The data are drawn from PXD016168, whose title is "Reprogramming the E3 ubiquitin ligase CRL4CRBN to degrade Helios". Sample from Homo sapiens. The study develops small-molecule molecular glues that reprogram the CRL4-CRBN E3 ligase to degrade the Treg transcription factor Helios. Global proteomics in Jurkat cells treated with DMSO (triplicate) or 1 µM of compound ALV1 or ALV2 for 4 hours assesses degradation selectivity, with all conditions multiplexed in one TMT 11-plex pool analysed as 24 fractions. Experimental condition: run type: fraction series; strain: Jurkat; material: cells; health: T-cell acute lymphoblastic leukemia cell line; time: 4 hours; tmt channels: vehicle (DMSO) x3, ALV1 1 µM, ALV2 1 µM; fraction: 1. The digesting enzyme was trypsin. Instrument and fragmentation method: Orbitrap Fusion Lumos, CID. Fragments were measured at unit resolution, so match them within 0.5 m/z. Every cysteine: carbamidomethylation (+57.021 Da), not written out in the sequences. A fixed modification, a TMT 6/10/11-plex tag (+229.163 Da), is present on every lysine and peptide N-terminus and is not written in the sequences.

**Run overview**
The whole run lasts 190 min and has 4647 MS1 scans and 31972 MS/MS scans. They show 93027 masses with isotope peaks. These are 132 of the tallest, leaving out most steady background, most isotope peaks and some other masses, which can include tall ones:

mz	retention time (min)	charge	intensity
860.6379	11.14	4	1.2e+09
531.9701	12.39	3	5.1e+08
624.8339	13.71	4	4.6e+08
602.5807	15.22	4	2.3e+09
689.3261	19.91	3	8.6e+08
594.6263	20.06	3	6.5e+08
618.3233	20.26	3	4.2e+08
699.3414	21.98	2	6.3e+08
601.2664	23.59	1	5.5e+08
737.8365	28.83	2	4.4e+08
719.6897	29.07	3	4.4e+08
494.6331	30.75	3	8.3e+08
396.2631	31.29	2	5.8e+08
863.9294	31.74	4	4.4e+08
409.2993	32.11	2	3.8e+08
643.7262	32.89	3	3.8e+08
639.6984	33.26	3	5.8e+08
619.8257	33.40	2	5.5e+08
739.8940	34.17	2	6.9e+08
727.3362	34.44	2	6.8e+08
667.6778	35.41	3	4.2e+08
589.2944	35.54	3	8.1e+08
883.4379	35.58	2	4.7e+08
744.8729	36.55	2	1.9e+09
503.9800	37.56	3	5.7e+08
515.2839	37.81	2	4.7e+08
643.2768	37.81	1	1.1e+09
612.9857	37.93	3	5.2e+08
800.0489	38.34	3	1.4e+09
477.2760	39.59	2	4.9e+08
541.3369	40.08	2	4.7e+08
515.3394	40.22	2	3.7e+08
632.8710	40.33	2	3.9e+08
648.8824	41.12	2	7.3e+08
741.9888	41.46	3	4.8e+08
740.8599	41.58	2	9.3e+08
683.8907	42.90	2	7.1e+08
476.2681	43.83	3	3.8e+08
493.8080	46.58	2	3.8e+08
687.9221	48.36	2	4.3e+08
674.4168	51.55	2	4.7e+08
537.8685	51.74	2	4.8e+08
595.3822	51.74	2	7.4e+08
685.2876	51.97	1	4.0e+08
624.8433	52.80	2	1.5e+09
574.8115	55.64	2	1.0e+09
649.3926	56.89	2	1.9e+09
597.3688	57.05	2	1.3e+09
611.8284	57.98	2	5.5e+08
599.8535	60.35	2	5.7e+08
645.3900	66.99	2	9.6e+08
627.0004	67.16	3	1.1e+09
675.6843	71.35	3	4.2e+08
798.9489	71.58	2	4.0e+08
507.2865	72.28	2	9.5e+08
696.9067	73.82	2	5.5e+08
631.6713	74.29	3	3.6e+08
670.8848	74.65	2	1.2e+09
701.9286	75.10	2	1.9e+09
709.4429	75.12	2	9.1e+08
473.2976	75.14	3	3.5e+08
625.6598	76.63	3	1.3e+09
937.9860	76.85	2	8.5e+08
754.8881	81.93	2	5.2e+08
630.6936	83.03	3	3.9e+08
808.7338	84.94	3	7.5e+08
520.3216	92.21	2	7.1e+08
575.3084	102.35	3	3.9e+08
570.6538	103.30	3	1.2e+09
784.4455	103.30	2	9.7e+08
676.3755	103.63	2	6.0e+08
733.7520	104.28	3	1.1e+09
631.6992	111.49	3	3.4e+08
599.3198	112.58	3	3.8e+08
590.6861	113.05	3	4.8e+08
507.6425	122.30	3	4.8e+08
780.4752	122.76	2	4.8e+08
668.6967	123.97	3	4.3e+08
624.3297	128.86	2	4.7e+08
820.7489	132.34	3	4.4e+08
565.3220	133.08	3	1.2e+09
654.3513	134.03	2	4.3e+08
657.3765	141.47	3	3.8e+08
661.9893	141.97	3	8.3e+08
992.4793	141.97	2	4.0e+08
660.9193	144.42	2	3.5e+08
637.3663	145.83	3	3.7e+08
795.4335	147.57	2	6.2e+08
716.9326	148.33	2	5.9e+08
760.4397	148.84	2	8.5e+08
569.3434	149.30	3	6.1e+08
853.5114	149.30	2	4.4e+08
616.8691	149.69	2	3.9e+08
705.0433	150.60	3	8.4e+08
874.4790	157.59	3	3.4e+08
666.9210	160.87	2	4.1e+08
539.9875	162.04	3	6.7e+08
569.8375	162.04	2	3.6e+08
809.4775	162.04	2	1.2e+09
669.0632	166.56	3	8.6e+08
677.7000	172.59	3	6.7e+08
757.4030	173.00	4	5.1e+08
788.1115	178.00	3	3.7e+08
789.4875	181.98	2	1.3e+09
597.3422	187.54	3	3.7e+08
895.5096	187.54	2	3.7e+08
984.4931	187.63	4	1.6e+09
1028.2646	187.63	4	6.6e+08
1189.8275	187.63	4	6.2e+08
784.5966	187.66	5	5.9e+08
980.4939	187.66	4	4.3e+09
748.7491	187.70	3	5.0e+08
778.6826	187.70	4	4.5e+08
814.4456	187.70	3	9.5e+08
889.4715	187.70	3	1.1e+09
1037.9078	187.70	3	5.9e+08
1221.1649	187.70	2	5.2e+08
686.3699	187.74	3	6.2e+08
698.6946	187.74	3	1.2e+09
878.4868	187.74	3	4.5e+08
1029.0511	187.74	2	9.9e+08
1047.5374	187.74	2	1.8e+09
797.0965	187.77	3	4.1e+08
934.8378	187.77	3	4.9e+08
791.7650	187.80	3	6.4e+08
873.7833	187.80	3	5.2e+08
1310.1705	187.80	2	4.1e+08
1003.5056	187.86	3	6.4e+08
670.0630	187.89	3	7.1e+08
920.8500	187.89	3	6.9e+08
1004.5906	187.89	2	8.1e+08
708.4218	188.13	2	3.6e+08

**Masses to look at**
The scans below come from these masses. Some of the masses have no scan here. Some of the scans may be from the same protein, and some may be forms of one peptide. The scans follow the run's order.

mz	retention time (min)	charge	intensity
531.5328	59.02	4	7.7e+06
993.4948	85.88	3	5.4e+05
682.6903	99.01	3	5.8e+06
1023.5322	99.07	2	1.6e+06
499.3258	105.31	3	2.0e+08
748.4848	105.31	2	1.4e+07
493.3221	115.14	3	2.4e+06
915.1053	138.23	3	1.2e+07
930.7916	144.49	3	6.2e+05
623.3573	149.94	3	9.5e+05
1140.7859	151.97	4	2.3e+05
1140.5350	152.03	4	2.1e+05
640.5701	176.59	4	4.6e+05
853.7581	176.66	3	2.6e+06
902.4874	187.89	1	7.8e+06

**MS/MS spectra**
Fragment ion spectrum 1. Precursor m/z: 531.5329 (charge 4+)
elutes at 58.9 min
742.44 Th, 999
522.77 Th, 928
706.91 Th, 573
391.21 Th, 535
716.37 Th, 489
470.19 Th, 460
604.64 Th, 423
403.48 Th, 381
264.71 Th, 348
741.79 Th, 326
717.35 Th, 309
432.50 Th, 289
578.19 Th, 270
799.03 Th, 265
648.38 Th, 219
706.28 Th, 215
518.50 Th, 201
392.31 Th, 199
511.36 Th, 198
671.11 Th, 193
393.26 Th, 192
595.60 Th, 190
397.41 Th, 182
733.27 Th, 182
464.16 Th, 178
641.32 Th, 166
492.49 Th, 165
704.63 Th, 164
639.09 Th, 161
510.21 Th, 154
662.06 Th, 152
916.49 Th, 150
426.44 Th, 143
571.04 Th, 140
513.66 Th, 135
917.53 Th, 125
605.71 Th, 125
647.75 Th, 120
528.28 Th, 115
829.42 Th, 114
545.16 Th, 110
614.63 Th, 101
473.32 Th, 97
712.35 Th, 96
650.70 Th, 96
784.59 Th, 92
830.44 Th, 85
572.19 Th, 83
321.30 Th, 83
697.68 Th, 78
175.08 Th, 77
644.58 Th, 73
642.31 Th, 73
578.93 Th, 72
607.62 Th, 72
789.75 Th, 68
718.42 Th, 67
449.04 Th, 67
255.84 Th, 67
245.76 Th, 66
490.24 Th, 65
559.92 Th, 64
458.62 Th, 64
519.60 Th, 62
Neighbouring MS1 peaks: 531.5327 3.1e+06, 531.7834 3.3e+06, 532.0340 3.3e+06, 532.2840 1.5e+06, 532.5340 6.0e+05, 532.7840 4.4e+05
Annotated peaks:
y1	175.08
y3	391.21
y4	528.28
y4++	264.71
y5	641.32
y5++	321.30
y6	712.35
y8++	449.04
y9++	492.49
y11++	604.64
y11+++	403.48
y12++	647.75
y12+++	432.50
y13++	704.63
y13+++	470.19
b2	490.24
b4	716.37
b5	829.42
b6	916.49
b8++	571.04
b9++	614.63
b10++	671.11
b11++	706.28
b12++	741.79
y4-H2O	510.21
b10-H2O++	662.06
y3 iso1	392.31
y5 iso1	642.31
Interpretation: YPPELSHSSLAALHSER
Match confidence: high, 99%
Competing matches: -

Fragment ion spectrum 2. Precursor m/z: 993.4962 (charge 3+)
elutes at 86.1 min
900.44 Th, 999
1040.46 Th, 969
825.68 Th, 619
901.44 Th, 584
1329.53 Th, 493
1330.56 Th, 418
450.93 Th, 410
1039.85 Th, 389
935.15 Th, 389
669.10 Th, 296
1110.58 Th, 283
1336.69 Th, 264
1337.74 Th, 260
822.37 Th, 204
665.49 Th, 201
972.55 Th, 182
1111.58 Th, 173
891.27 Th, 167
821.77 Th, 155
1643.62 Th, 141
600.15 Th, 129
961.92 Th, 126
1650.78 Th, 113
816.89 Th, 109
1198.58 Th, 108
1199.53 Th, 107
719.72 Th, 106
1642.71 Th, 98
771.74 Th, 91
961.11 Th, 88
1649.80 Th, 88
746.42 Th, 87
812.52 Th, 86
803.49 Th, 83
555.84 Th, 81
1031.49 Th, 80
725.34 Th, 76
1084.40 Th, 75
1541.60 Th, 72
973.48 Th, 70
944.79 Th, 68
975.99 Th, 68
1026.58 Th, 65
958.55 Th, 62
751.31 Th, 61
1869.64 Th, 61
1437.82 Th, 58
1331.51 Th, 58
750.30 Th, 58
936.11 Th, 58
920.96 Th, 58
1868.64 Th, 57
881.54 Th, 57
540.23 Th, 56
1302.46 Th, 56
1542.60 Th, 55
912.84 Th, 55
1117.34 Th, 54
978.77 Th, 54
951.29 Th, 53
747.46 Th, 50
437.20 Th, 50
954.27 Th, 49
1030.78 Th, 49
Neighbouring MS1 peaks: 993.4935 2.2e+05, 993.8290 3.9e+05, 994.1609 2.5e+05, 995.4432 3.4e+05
Annotated peaks:
y5	746.42
y6	803.49
y7	900.44
y7++	450.93
y9	1110.58
y9++	555.84
y11	1336.69
y11++	669.10
y12	1437.82
y12++	719.72
y14	1649.80
y14++	825.68
y15++	891.27
b5	725.34
b6	812.52
b7	972.55
b9	1198.58
b9++	600.15
b10	1329.53
b10++	665.49
b12	1541.60
b12++	771.74
b13	1642.71
b13++	822.37
b15++	935.15
b17++	1040.46
b2-NH3	437.20
y14-NH3++ or y14-H2O++	816.89
y5 iso1	747.46
y7 iso1	901.44
b7 iso1	973.48
y9 iso1	1111.58
b10 iso1	1330.56
y11 iso1	1337.74
b12 iso1	1542.60
y14 iso1	1650.78
Interpretation: HSATVSCPEMPDTPEPIPGPGSEK
Match confidence: high, 99%
Competing matches: -

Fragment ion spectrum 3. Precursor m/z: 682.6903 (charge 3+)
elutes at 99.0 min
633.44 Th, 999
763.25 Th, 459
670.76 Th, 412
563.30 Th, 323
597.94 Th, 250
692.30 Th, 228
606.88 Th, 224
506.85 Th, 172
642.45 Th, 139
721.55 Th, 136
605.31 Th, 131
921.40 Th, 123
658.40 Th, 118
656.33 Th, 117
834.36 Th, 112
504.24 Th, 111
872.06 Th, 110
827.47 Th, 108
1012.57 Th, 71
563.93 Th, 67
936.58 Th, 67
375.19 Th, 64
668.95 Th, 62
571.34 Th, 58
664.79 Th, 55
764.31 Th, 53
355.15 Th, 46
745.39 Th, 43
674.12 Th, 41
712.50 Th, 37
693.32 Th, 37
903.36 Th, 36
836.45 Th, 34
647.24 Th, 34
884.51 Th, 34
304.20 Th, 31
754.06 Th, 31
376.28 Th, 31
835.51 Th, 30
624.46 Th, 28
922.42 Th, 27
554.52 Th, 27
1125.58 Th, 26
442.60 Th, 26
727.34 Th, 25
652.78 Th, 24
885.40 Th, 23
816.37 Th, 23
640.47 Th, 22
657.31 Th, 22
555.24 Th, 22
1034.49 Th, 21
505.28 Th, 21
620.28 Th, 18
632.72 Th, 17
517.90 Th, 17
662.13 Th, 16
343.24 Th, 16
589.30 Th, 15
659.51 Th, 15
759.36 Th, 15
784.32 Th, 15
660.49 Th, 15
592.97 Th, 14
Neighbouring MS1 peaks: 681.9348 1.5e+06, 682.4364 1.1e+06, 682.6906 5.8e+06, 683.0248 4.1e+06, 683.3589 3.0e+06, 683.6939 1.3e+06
Annotated peaks:
y2	304.20
y3	375.19
y4	504.24
y5	605.31
y6	692.30
y7	763.25
y8	834.36
y9	921.40
y10	1034.49
b3	571.34
b4	658.40
b6	884.51
b7	1012.57
b7++	506.85
b8	1125.58
b8++	563.30
b9++	606.88
b10++	642.45
b12++	721.55
b14++	836.45
b15++	872.06
b16++	936.58
y7-H2O	745.39
y8-H2O	816.37
y9-H2O	903.36
b4-H2O	640.47
b9-H2O++	597.94
b10-H2O++	633.44
b11-H2O++	668.95
b14-H2O++	827.47
y4 iso1	505.28
b4 iso1	659.51
y6 iso1	693.32
y7 iso1	764.31
y8 iso1	835.51
b6 iso1	885.40
y9 iso1	922.42
Interpretation: VEISPEQLSAASTEAER
Match confidence: high, 99%
Competing matches: -

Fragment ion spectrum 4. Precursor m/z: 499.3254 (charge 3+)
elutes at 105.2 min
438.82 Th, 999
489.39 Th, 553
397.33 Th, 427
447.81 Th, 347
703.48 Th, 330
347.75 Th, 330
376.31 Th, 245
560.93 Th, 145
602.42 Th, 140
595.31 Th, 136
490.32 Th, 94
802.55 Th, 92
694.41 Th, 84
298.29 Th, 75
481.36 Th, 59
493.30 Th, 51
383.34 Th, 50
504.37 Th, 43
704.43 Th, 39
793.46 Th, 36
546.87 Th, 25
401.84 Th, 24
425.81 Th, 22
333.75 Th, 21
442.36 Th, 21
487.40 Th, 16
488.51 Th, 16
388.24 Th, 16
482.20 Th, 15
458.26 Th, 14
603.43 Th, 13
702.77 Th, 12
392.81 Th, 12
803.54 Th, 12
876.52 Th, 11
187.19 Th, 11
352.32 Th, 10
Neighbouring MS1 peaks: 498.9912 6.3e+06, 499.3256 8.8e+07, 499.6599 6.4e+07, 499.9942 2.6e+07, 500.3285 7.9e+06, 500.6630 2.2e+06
Annotated peaks:
y1	376.31
y2	489.39
y3	602.42
y4	703.48
y5	802.55
y5++	401.84
b2	458.26
b3	595.31
b3++	298.29
b4	694.41
b4++	347.75
b5	793.46
b5++	397.33
b6++	447.81
b7++	504.37
b8++	560.93
y6-H2O++	442.36
b6-H2O++	438.82
prec-H2O+++	493.30
y2 iso1	490.32
y3 iso1	603.43
y4 iso1	704.43
y5 iso1	803.54
Interpretation: LDHVVTIIK
Match confidence: high, 99%
Competing matches: -

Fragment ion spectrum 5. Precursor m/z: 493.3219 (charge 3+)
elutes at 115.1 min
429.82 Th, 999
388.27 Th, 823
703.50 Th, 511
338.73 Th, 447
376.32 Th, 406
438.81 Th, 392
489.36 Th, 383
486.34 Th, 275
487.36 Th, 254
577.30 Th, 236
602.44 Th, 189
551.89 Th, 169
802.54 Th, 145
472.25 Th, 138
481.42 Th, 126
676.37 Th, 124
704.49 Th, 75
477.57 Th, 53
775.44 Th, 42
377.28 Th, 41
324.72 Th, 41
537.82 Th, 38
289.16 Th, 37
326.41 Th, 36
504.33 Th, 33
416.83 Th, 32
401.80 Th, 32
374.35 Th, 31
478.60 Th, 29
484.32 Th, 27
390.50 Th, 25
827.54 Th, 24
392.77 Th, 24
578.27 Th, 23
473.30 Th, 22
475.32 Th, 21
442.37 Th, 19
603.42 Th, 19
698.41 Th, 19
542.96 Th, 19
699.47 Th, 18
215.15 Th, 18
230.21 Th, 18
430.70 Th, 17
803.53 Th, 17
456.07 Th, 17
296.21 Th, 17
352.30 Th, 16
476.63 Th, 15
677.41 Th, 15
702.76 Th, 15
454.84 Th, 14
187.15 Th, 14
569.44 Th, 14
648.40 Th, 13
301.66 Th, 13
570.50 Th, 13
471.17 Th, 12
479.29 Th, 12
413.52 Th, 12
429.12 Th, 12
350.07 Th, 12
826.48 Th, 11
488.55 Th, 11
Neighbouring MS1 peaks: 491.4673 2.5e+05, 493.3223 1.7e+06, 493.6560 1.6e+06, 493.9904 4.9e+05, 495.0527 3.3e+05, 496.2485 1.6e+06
Against scan 4, this peptide measures about 18.01 Da lighter. The peaks in common include scan 4's y1, y2, y3, y4, y5 and y5++. Shifted by that mass, divided by the ion's charge: that scan's b3 to 577.30, b3++ to 289.16, b4 to 676.37, b4++ to 338.73, b5 to 775.44.
Annotated peaks:
y1	376.32
y2	489.36
y3	602.44
y4	703.50
y5	802.54
y5++	401.80
b3	577.30
b3++	289.16
b4	676.37
b4++	338.73
b5	775.44
b5++	388.27
b6++	438.81
b8++	551.89
y2-NH3	472.25
y5-H2O++	392.77
b6-H2O++	429.82
b7-H2O++	486.34
y1 iso1	377.28
y2-NH3 iso1	473.30
b3 iso1	578.27
y3 iso1	603.42
b4 iso1	677.41
y4 iso1	704.49
y5 iso1	803.53
Interpretation: LD[Dehydrated]HVVTIIK
Match confidence: fairly high, 85%
Competing matches: -

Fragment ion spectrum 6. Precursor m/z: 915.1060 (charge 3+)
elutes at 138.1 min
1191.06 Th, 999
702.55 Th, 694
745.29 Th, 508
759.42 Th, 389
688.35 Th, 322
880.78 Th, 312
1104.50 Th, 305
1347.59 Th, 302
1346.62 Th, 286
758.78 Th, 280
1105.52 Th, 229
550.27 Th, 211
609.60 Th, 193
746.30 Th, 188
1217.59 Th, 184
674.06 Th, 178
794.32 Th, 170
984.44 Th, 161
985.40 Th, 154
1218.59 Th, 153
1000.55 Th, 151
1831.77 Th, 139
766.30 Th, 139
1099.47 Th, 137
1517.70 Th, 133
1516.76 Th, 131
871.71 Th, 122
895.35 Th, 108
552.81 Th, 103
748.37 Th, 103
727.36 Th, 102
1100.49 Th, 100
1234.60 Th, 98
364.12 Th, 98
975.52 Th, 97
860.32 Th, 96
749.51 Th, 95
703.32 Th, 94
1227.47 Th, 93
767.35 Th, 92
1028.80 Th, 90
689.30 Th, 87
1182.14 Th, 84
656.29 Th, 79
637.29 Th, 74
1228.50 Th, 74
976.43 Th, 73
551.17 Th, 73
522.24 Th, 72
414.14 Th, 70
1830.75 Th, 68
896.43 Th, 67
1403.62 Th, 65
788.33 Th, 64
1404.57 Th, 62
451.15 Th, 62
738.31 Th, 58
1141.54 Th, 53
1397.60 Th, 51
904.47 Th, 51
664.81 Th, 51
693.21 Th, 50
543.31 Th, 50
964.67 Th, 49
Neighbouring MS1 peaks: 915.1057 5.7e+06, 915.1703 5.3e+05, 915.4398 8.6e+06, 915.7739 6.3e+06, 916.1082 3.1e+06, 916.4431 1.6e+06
Annotated peaks:
y3	364.12
y7	745.29
y10	984.44
y11	1099.47
y12	1227.47
y14	1397.60
b6	904.47
b7	975.52
b8	1104.50
b8++	552.81
b9	1217.59
b10	1346.62
b10++	674.06
b11	1403.62
b11++	702.55
b12	1516.76
b12++	758.78
b14++	880.78
b15	1830.75
b16++	964.67
b18++	1028.80
b20++	1141.54
b21++	1191.06
b22++	1234.60
y7-H2O	727.36
y9-H2O	895.35
b4 or y6	688.35
y7 iso1	746.30
b7 iso1	976.43
y11 iso1	1100.49
b8 iso1	1105.52
b9 iso1	1218.59
y12 iso1	1228.50
b10 iso1	1347.59
b11 iso1	1404.57
b12 iso1	1517.70
Interpretation: ESLESEAELEGLQDAPAGPQVSEE
Match confidence: high, 99%
Competing matches: -

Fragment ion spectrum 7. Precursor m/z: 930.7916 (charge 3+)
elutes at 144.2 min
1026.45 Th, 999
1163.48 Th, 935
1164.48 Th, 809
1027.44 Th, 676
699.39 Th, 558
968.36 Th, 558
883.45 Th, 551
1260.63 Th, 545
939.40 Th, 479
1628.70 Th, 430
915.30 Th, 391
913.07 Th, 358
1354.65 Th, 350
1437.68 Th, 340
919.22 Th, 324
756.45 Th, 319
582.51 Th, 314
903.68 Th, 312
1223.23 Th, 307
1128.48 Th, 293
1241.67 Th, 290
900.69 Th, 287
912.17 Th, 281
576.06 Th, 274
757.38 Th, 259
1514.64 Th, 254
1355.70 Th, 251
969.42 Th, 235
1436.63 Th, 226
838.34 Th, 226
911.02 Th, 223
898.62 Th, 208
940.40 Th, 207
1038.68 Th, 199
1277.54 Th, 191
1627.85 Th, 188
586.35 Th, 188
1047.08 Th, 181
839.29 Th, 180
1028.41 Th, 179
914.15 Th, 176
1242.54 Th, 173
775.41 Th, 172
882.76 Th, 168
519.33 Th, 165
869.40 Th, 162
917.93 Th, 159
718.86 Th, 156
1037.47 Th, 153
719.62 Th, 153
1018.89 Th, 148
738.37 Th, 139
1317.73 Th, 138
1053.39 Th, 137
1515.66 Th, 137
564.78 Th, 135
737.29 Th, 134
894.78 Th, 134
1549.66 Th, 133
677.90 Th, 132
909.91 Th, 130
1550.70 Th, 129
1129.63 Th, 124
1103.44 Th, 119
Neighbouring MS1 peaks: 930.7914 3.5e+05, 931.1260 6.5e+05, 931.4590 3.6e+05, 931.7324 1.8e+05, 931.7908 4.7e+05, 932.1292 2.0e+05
Annotated peaks:
y6	737.29
y7	838.34
y8	939.40
y9	1026.45
y10	1163.48
y10++	582.51
y12	1436.63
y12++	718.86
y13	1549.66
y13++	775.41
y15++	912.17
y19++	1103.44
b3	586.35
b4	699.39
b5	756.45
b8	1128.48
b9	1241.67
b10	1354.65
b11	1514.64
b12	1627.85
b13++	883.45
y18-H2O++	1037.47
b5-H2O	738.37
b14-NH3++ or b14-H2O++	917.93
y8 iso1	940.40
b8 iso1	1129.63
y10 iso1	1164.48
b9 iso1	1242.54
b10 iso1	1355.70
b11 iso1	1515.66
y13 iso1	1550.70
Interpretation: VQELGPDCILCIHSTTSCFAPR
Match confidence: high, 99%
Competing matches: -

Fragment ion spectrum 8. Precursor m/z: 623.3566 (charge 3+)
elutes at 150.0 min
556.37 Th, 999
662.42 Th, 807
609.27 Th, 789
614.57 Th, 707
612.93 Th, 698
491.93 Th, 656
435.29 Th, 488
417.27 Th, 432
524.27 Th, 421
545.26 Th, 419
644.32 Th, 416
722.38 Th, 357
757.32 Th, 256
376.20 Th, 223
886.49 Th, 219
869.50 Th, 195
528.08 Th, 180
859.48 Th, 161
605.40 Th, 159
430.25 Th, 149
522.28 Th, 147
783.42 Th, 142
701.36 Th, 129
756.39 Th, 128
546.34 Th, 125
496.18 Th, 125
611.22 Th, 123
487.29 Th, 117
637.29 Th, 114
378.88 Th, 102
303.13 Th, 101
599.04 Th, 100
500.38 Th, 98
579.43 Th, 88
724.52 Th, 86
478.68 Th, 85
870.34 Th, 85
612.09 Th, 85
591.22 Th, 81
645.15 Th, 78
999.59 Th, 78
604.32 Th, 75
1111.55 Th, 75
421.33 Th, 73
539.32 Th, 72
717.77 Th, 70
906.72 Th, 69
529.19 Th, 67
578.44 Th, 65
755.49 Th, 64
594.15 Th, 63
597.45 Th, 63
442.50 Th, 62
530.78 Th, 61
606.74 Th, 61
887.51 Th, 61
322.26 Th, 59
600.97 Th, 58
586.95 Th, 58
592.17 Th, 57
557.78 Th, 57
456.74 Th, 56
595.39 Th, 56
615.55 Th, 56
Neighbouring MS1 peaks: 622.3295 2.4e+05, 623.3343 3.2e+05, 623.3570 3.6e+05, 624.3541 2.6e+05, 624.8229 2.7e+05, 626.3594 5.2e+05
Annotated peaks:
y2	303.13
y3	417.27
y4	545.26
y5	644.32
y6	757.32
y7	886.49
y8	999.59
b5	756.39
b6	869.50
b7++	491.93
b8	1111.55
b8++	556.37
b9++	612.93
b10++	662.42
b12++	783.42
b4-NH3	611.22
y8++ or b3	500.38
y4 iso1	546.34
y5 iso1	645.15
b6 iso1	870.34
y7 iso1	887.51
Interpretation: QAAQQLLEIVQNQR
Match confidence: high, 99%
Competing matches: -

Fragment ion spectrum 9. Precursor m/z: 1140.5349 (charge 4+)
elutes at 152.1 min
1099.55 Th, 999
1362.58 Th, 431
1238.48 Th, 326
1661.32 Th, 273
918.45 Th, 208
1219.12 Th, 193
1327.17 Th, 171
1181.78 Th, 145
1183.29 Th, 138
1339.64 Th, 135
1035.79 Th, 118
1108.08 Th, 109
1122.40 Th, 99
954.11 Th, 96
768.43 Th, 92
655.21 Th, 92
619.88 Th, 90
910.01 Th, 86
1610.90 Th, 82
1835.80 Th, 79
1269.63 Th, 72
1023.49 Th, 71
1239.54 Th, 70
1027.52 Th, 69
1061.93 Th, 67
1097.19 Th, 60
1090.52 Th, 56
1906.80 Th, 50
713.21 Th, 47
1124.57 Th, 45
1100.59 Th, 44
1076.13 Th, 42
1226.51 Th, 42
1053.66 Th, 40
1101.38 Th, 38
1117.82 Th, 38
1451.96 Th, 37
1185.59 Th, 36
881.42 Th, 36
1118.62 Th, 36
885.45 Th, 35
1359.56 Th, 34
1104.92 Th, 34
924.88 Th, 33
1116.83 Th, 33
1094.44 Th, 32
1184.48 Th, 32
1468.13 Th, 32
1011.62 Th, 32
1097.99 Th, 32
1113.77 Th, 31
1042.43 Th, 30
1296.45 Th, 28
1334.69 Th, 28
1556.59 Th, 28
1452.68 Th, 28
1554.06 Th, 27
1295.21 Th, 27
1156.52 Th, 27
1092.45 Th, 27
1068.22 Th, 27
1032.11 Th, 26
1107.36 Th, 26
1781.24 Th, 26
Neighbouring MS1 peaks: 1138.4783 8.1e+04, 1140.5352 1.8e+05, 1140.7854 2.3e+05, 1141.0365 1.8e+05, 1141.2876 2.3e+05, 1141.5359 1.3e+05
Annotated peaks:
y5	655.21
y6	768.43
y7	881.42
y10	1238.48
y10++	619.88
y11	1339.64
y12	1452.68
y16	1835.80
y16++	918.45
y17	1906.80
y17++	954.11
y18++	1011.62
y19++	1061.93
y22++	1181.78
b15++	1035.79
b16++	1099.55
b19++	1219.12
b20++	1269.63
b21++	1327.17
b22++	1362.58
b24++	1468.13
b27++	1610.90
b28++	1661.32
y10 iso1	1239.54
Interpretation: KEPDAEPAEGEEEEAQPAATDAPNGDLTPEMILSMM[Oxidation]DR
Match confidence: low, 45%
Competing matches: KEPDAEPAEGEEEEAQPAATDAPNGDLTPEMILSM[Oxidation]MDR (low, 40%)
The peaks do not settle the modification site.

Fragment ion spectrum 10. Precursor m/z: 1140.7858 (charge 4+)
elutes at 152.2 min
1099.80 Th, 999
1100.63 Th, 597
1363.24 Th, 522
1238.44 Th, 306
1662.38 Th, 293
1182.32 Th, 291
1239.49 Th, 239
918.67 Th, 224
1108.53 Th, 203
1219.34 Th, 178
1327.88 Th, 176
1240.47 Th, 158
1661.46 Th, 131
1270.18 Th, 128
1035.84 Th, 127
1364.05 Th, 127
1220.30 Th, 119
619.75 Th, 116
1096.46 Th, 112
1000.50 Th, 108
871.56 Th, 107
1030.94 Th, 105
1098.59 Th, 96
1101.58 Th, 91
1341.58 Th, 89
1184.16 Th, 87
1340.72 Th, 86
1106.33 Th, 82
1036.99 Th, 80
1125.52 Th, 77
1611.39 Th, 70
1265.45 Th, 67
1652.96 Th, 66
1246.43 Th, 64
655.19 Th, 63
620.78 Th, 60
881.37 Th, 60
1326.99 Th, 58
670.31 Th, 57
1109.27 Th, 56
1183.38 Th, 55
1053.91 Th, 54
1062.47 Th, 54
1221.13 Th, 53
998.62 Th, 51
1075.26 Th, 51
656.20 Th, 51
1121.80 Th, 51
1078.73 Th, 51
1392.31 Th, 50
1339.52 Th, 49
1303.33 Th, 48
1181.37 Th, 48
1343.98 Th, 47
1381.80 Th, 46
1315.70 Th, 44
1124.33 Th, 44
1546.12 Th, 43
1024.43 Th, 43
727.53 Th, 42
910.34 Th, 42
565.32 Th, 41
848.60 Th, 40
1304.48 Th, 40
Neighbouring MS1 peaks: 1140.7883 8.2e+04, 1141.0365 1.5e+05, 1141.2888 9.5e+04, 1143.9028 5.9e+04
Annotated peaks:
y5	655.19
y7	881.37
y10	1238.44
y10++	619.75
y11	1339.52
y11++	670.31
y16++	918.67
b15++	1035.84
b16++	1099.80
b19++	1219.34
b28++	1661.46
y10 iso1	1239.49
Interpretation: KEPDAEPAEGEEEEAQPAATDAPNGDLTPEMILSMM[Oxidation]DR isolated at M+1
Match confidence: low, 55%
Competing matches: KEPDAEPAEGEEEEAQPAATDAPN[Deamidated]GDLTPEMILSMM[Oxidation]DR (very low, 5%)

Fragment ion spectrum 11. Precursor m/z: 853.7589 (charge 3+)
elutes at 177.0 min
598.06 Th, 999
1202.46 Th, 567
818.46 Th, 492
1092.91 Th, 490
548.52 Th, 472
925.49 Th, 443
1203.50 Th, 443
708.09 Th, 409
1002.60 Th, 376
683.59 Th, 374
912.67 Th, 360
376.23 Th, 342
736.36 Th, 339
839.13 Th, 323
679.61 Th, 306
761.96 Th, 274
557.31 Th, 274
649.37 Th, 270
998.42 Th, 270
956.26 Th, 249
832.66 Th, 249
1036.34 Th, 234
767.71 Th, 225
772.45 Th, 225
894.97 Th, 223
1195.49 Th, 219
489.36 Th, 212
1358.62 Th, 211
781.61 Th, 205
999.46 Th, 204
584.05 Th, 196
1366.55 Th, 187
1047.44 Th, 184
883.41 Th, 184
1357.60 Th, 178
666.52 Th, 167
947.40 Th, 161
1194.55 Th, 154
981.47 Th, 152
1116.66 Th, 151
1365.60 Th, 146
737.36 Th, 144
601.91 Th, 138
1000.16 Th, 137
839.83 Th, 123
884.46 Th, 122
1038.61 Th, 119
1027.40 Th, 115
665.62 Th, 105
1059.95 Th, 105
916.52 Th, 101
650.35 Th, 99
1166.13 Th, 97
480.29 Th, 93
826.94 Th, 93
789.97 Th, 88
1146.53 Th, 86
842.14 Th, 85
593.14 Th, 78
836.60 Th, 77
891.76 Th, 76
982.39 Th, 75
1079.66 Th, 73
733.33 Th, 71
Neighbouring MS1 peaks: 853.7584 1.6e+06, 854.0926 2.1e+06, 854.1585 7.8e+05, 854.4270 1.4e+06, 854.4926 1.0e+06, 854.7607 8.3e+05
Annotated peaks:
y1	376.23
y2	489.36
y3	649.37
y4	736.36
y5	883.41
y6	998.42
y8	1202.46
y8++	601.91
y9	1365.60
y9++	683.59
y10++	733.33
y11++	789.97
b2	480.29
b5	981.47
b6++	548.52
b7	1194.55
b7++	598.06
b8	1357.60
b8++	679.61
b9++	708.09
b10++	781.61
b11++	839.13
b12++	912.67
b15++	1092.91
b10-H2O++	772.45
y3 iso1	650.35
y4 iso1	737.36
y5 iso1	884.46
b5 iso1	982.39
y6 iso1	999.46
y8 iso1	1203.50
Interpretation: IHWWENVYGFDM[Oxidation]SCIK
Match confidence: high, 99%
Competing matches: -

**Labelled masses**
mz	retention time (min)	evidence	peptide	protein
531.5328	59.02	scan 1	YPPELSHSSLAALHSER	GSE1
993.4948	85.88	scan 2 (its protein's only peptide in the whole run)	HSATVSCPEMPDTPEPIPGPGSEK	IL17RA (rests on one peptide)
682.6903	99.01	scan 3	VEISPEQLSAASTEAER	BRCC3
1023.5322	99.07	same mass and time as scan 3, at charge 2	VEISPEQLSAASTEAER	BRCC3
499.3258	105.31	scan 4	LDHVVTIIK	PRMT1
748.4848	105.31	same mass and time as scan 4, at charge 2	LDHVVTIIK	PRMT1
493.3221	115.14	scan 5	LD[Dehydrated]HVVTIIK	PRMT1
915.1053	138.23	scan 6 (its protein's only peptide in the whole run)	ESLESEAELEGLQDAPAGPQVSEE	ANKMY2 (rests on one peptide)
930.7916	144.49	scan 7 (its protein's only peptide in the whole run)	VQELGPDCILCIHSTTSCFAPR	SEPSECS (rests on one peptide)
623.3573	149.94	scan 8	QAAQQLLEIVQNQR	DPH5
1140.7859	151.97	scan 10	KEPDAEPAEGEEEEAQPAATDAPNGDLTPEMILSMM[Oxidation]DR isolated at M+1 (uncertain)	CTCF, if the peptide is right
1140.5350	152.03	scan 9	KEPDAEPAEGEEEEAQPAATDAPNGDLTPEMILSMM[Oxidation]DR (site uncertain)	CTCF
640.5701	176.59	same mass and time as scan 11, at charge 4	IHWWENVYGFDM[Oxidation]SCIK	PRMT1
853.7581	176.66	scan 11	IHWWENVYGFDM[Oxidation]SCIK	PRMT1
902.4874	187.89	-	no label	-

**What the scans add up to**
- Scans 4, 5 and 11: 2 peptides of Protein arginine N-methyltransferase 1 (PRMT1, Q99873). These scans cover residues 135-143 and 213-228 of its 371 residues.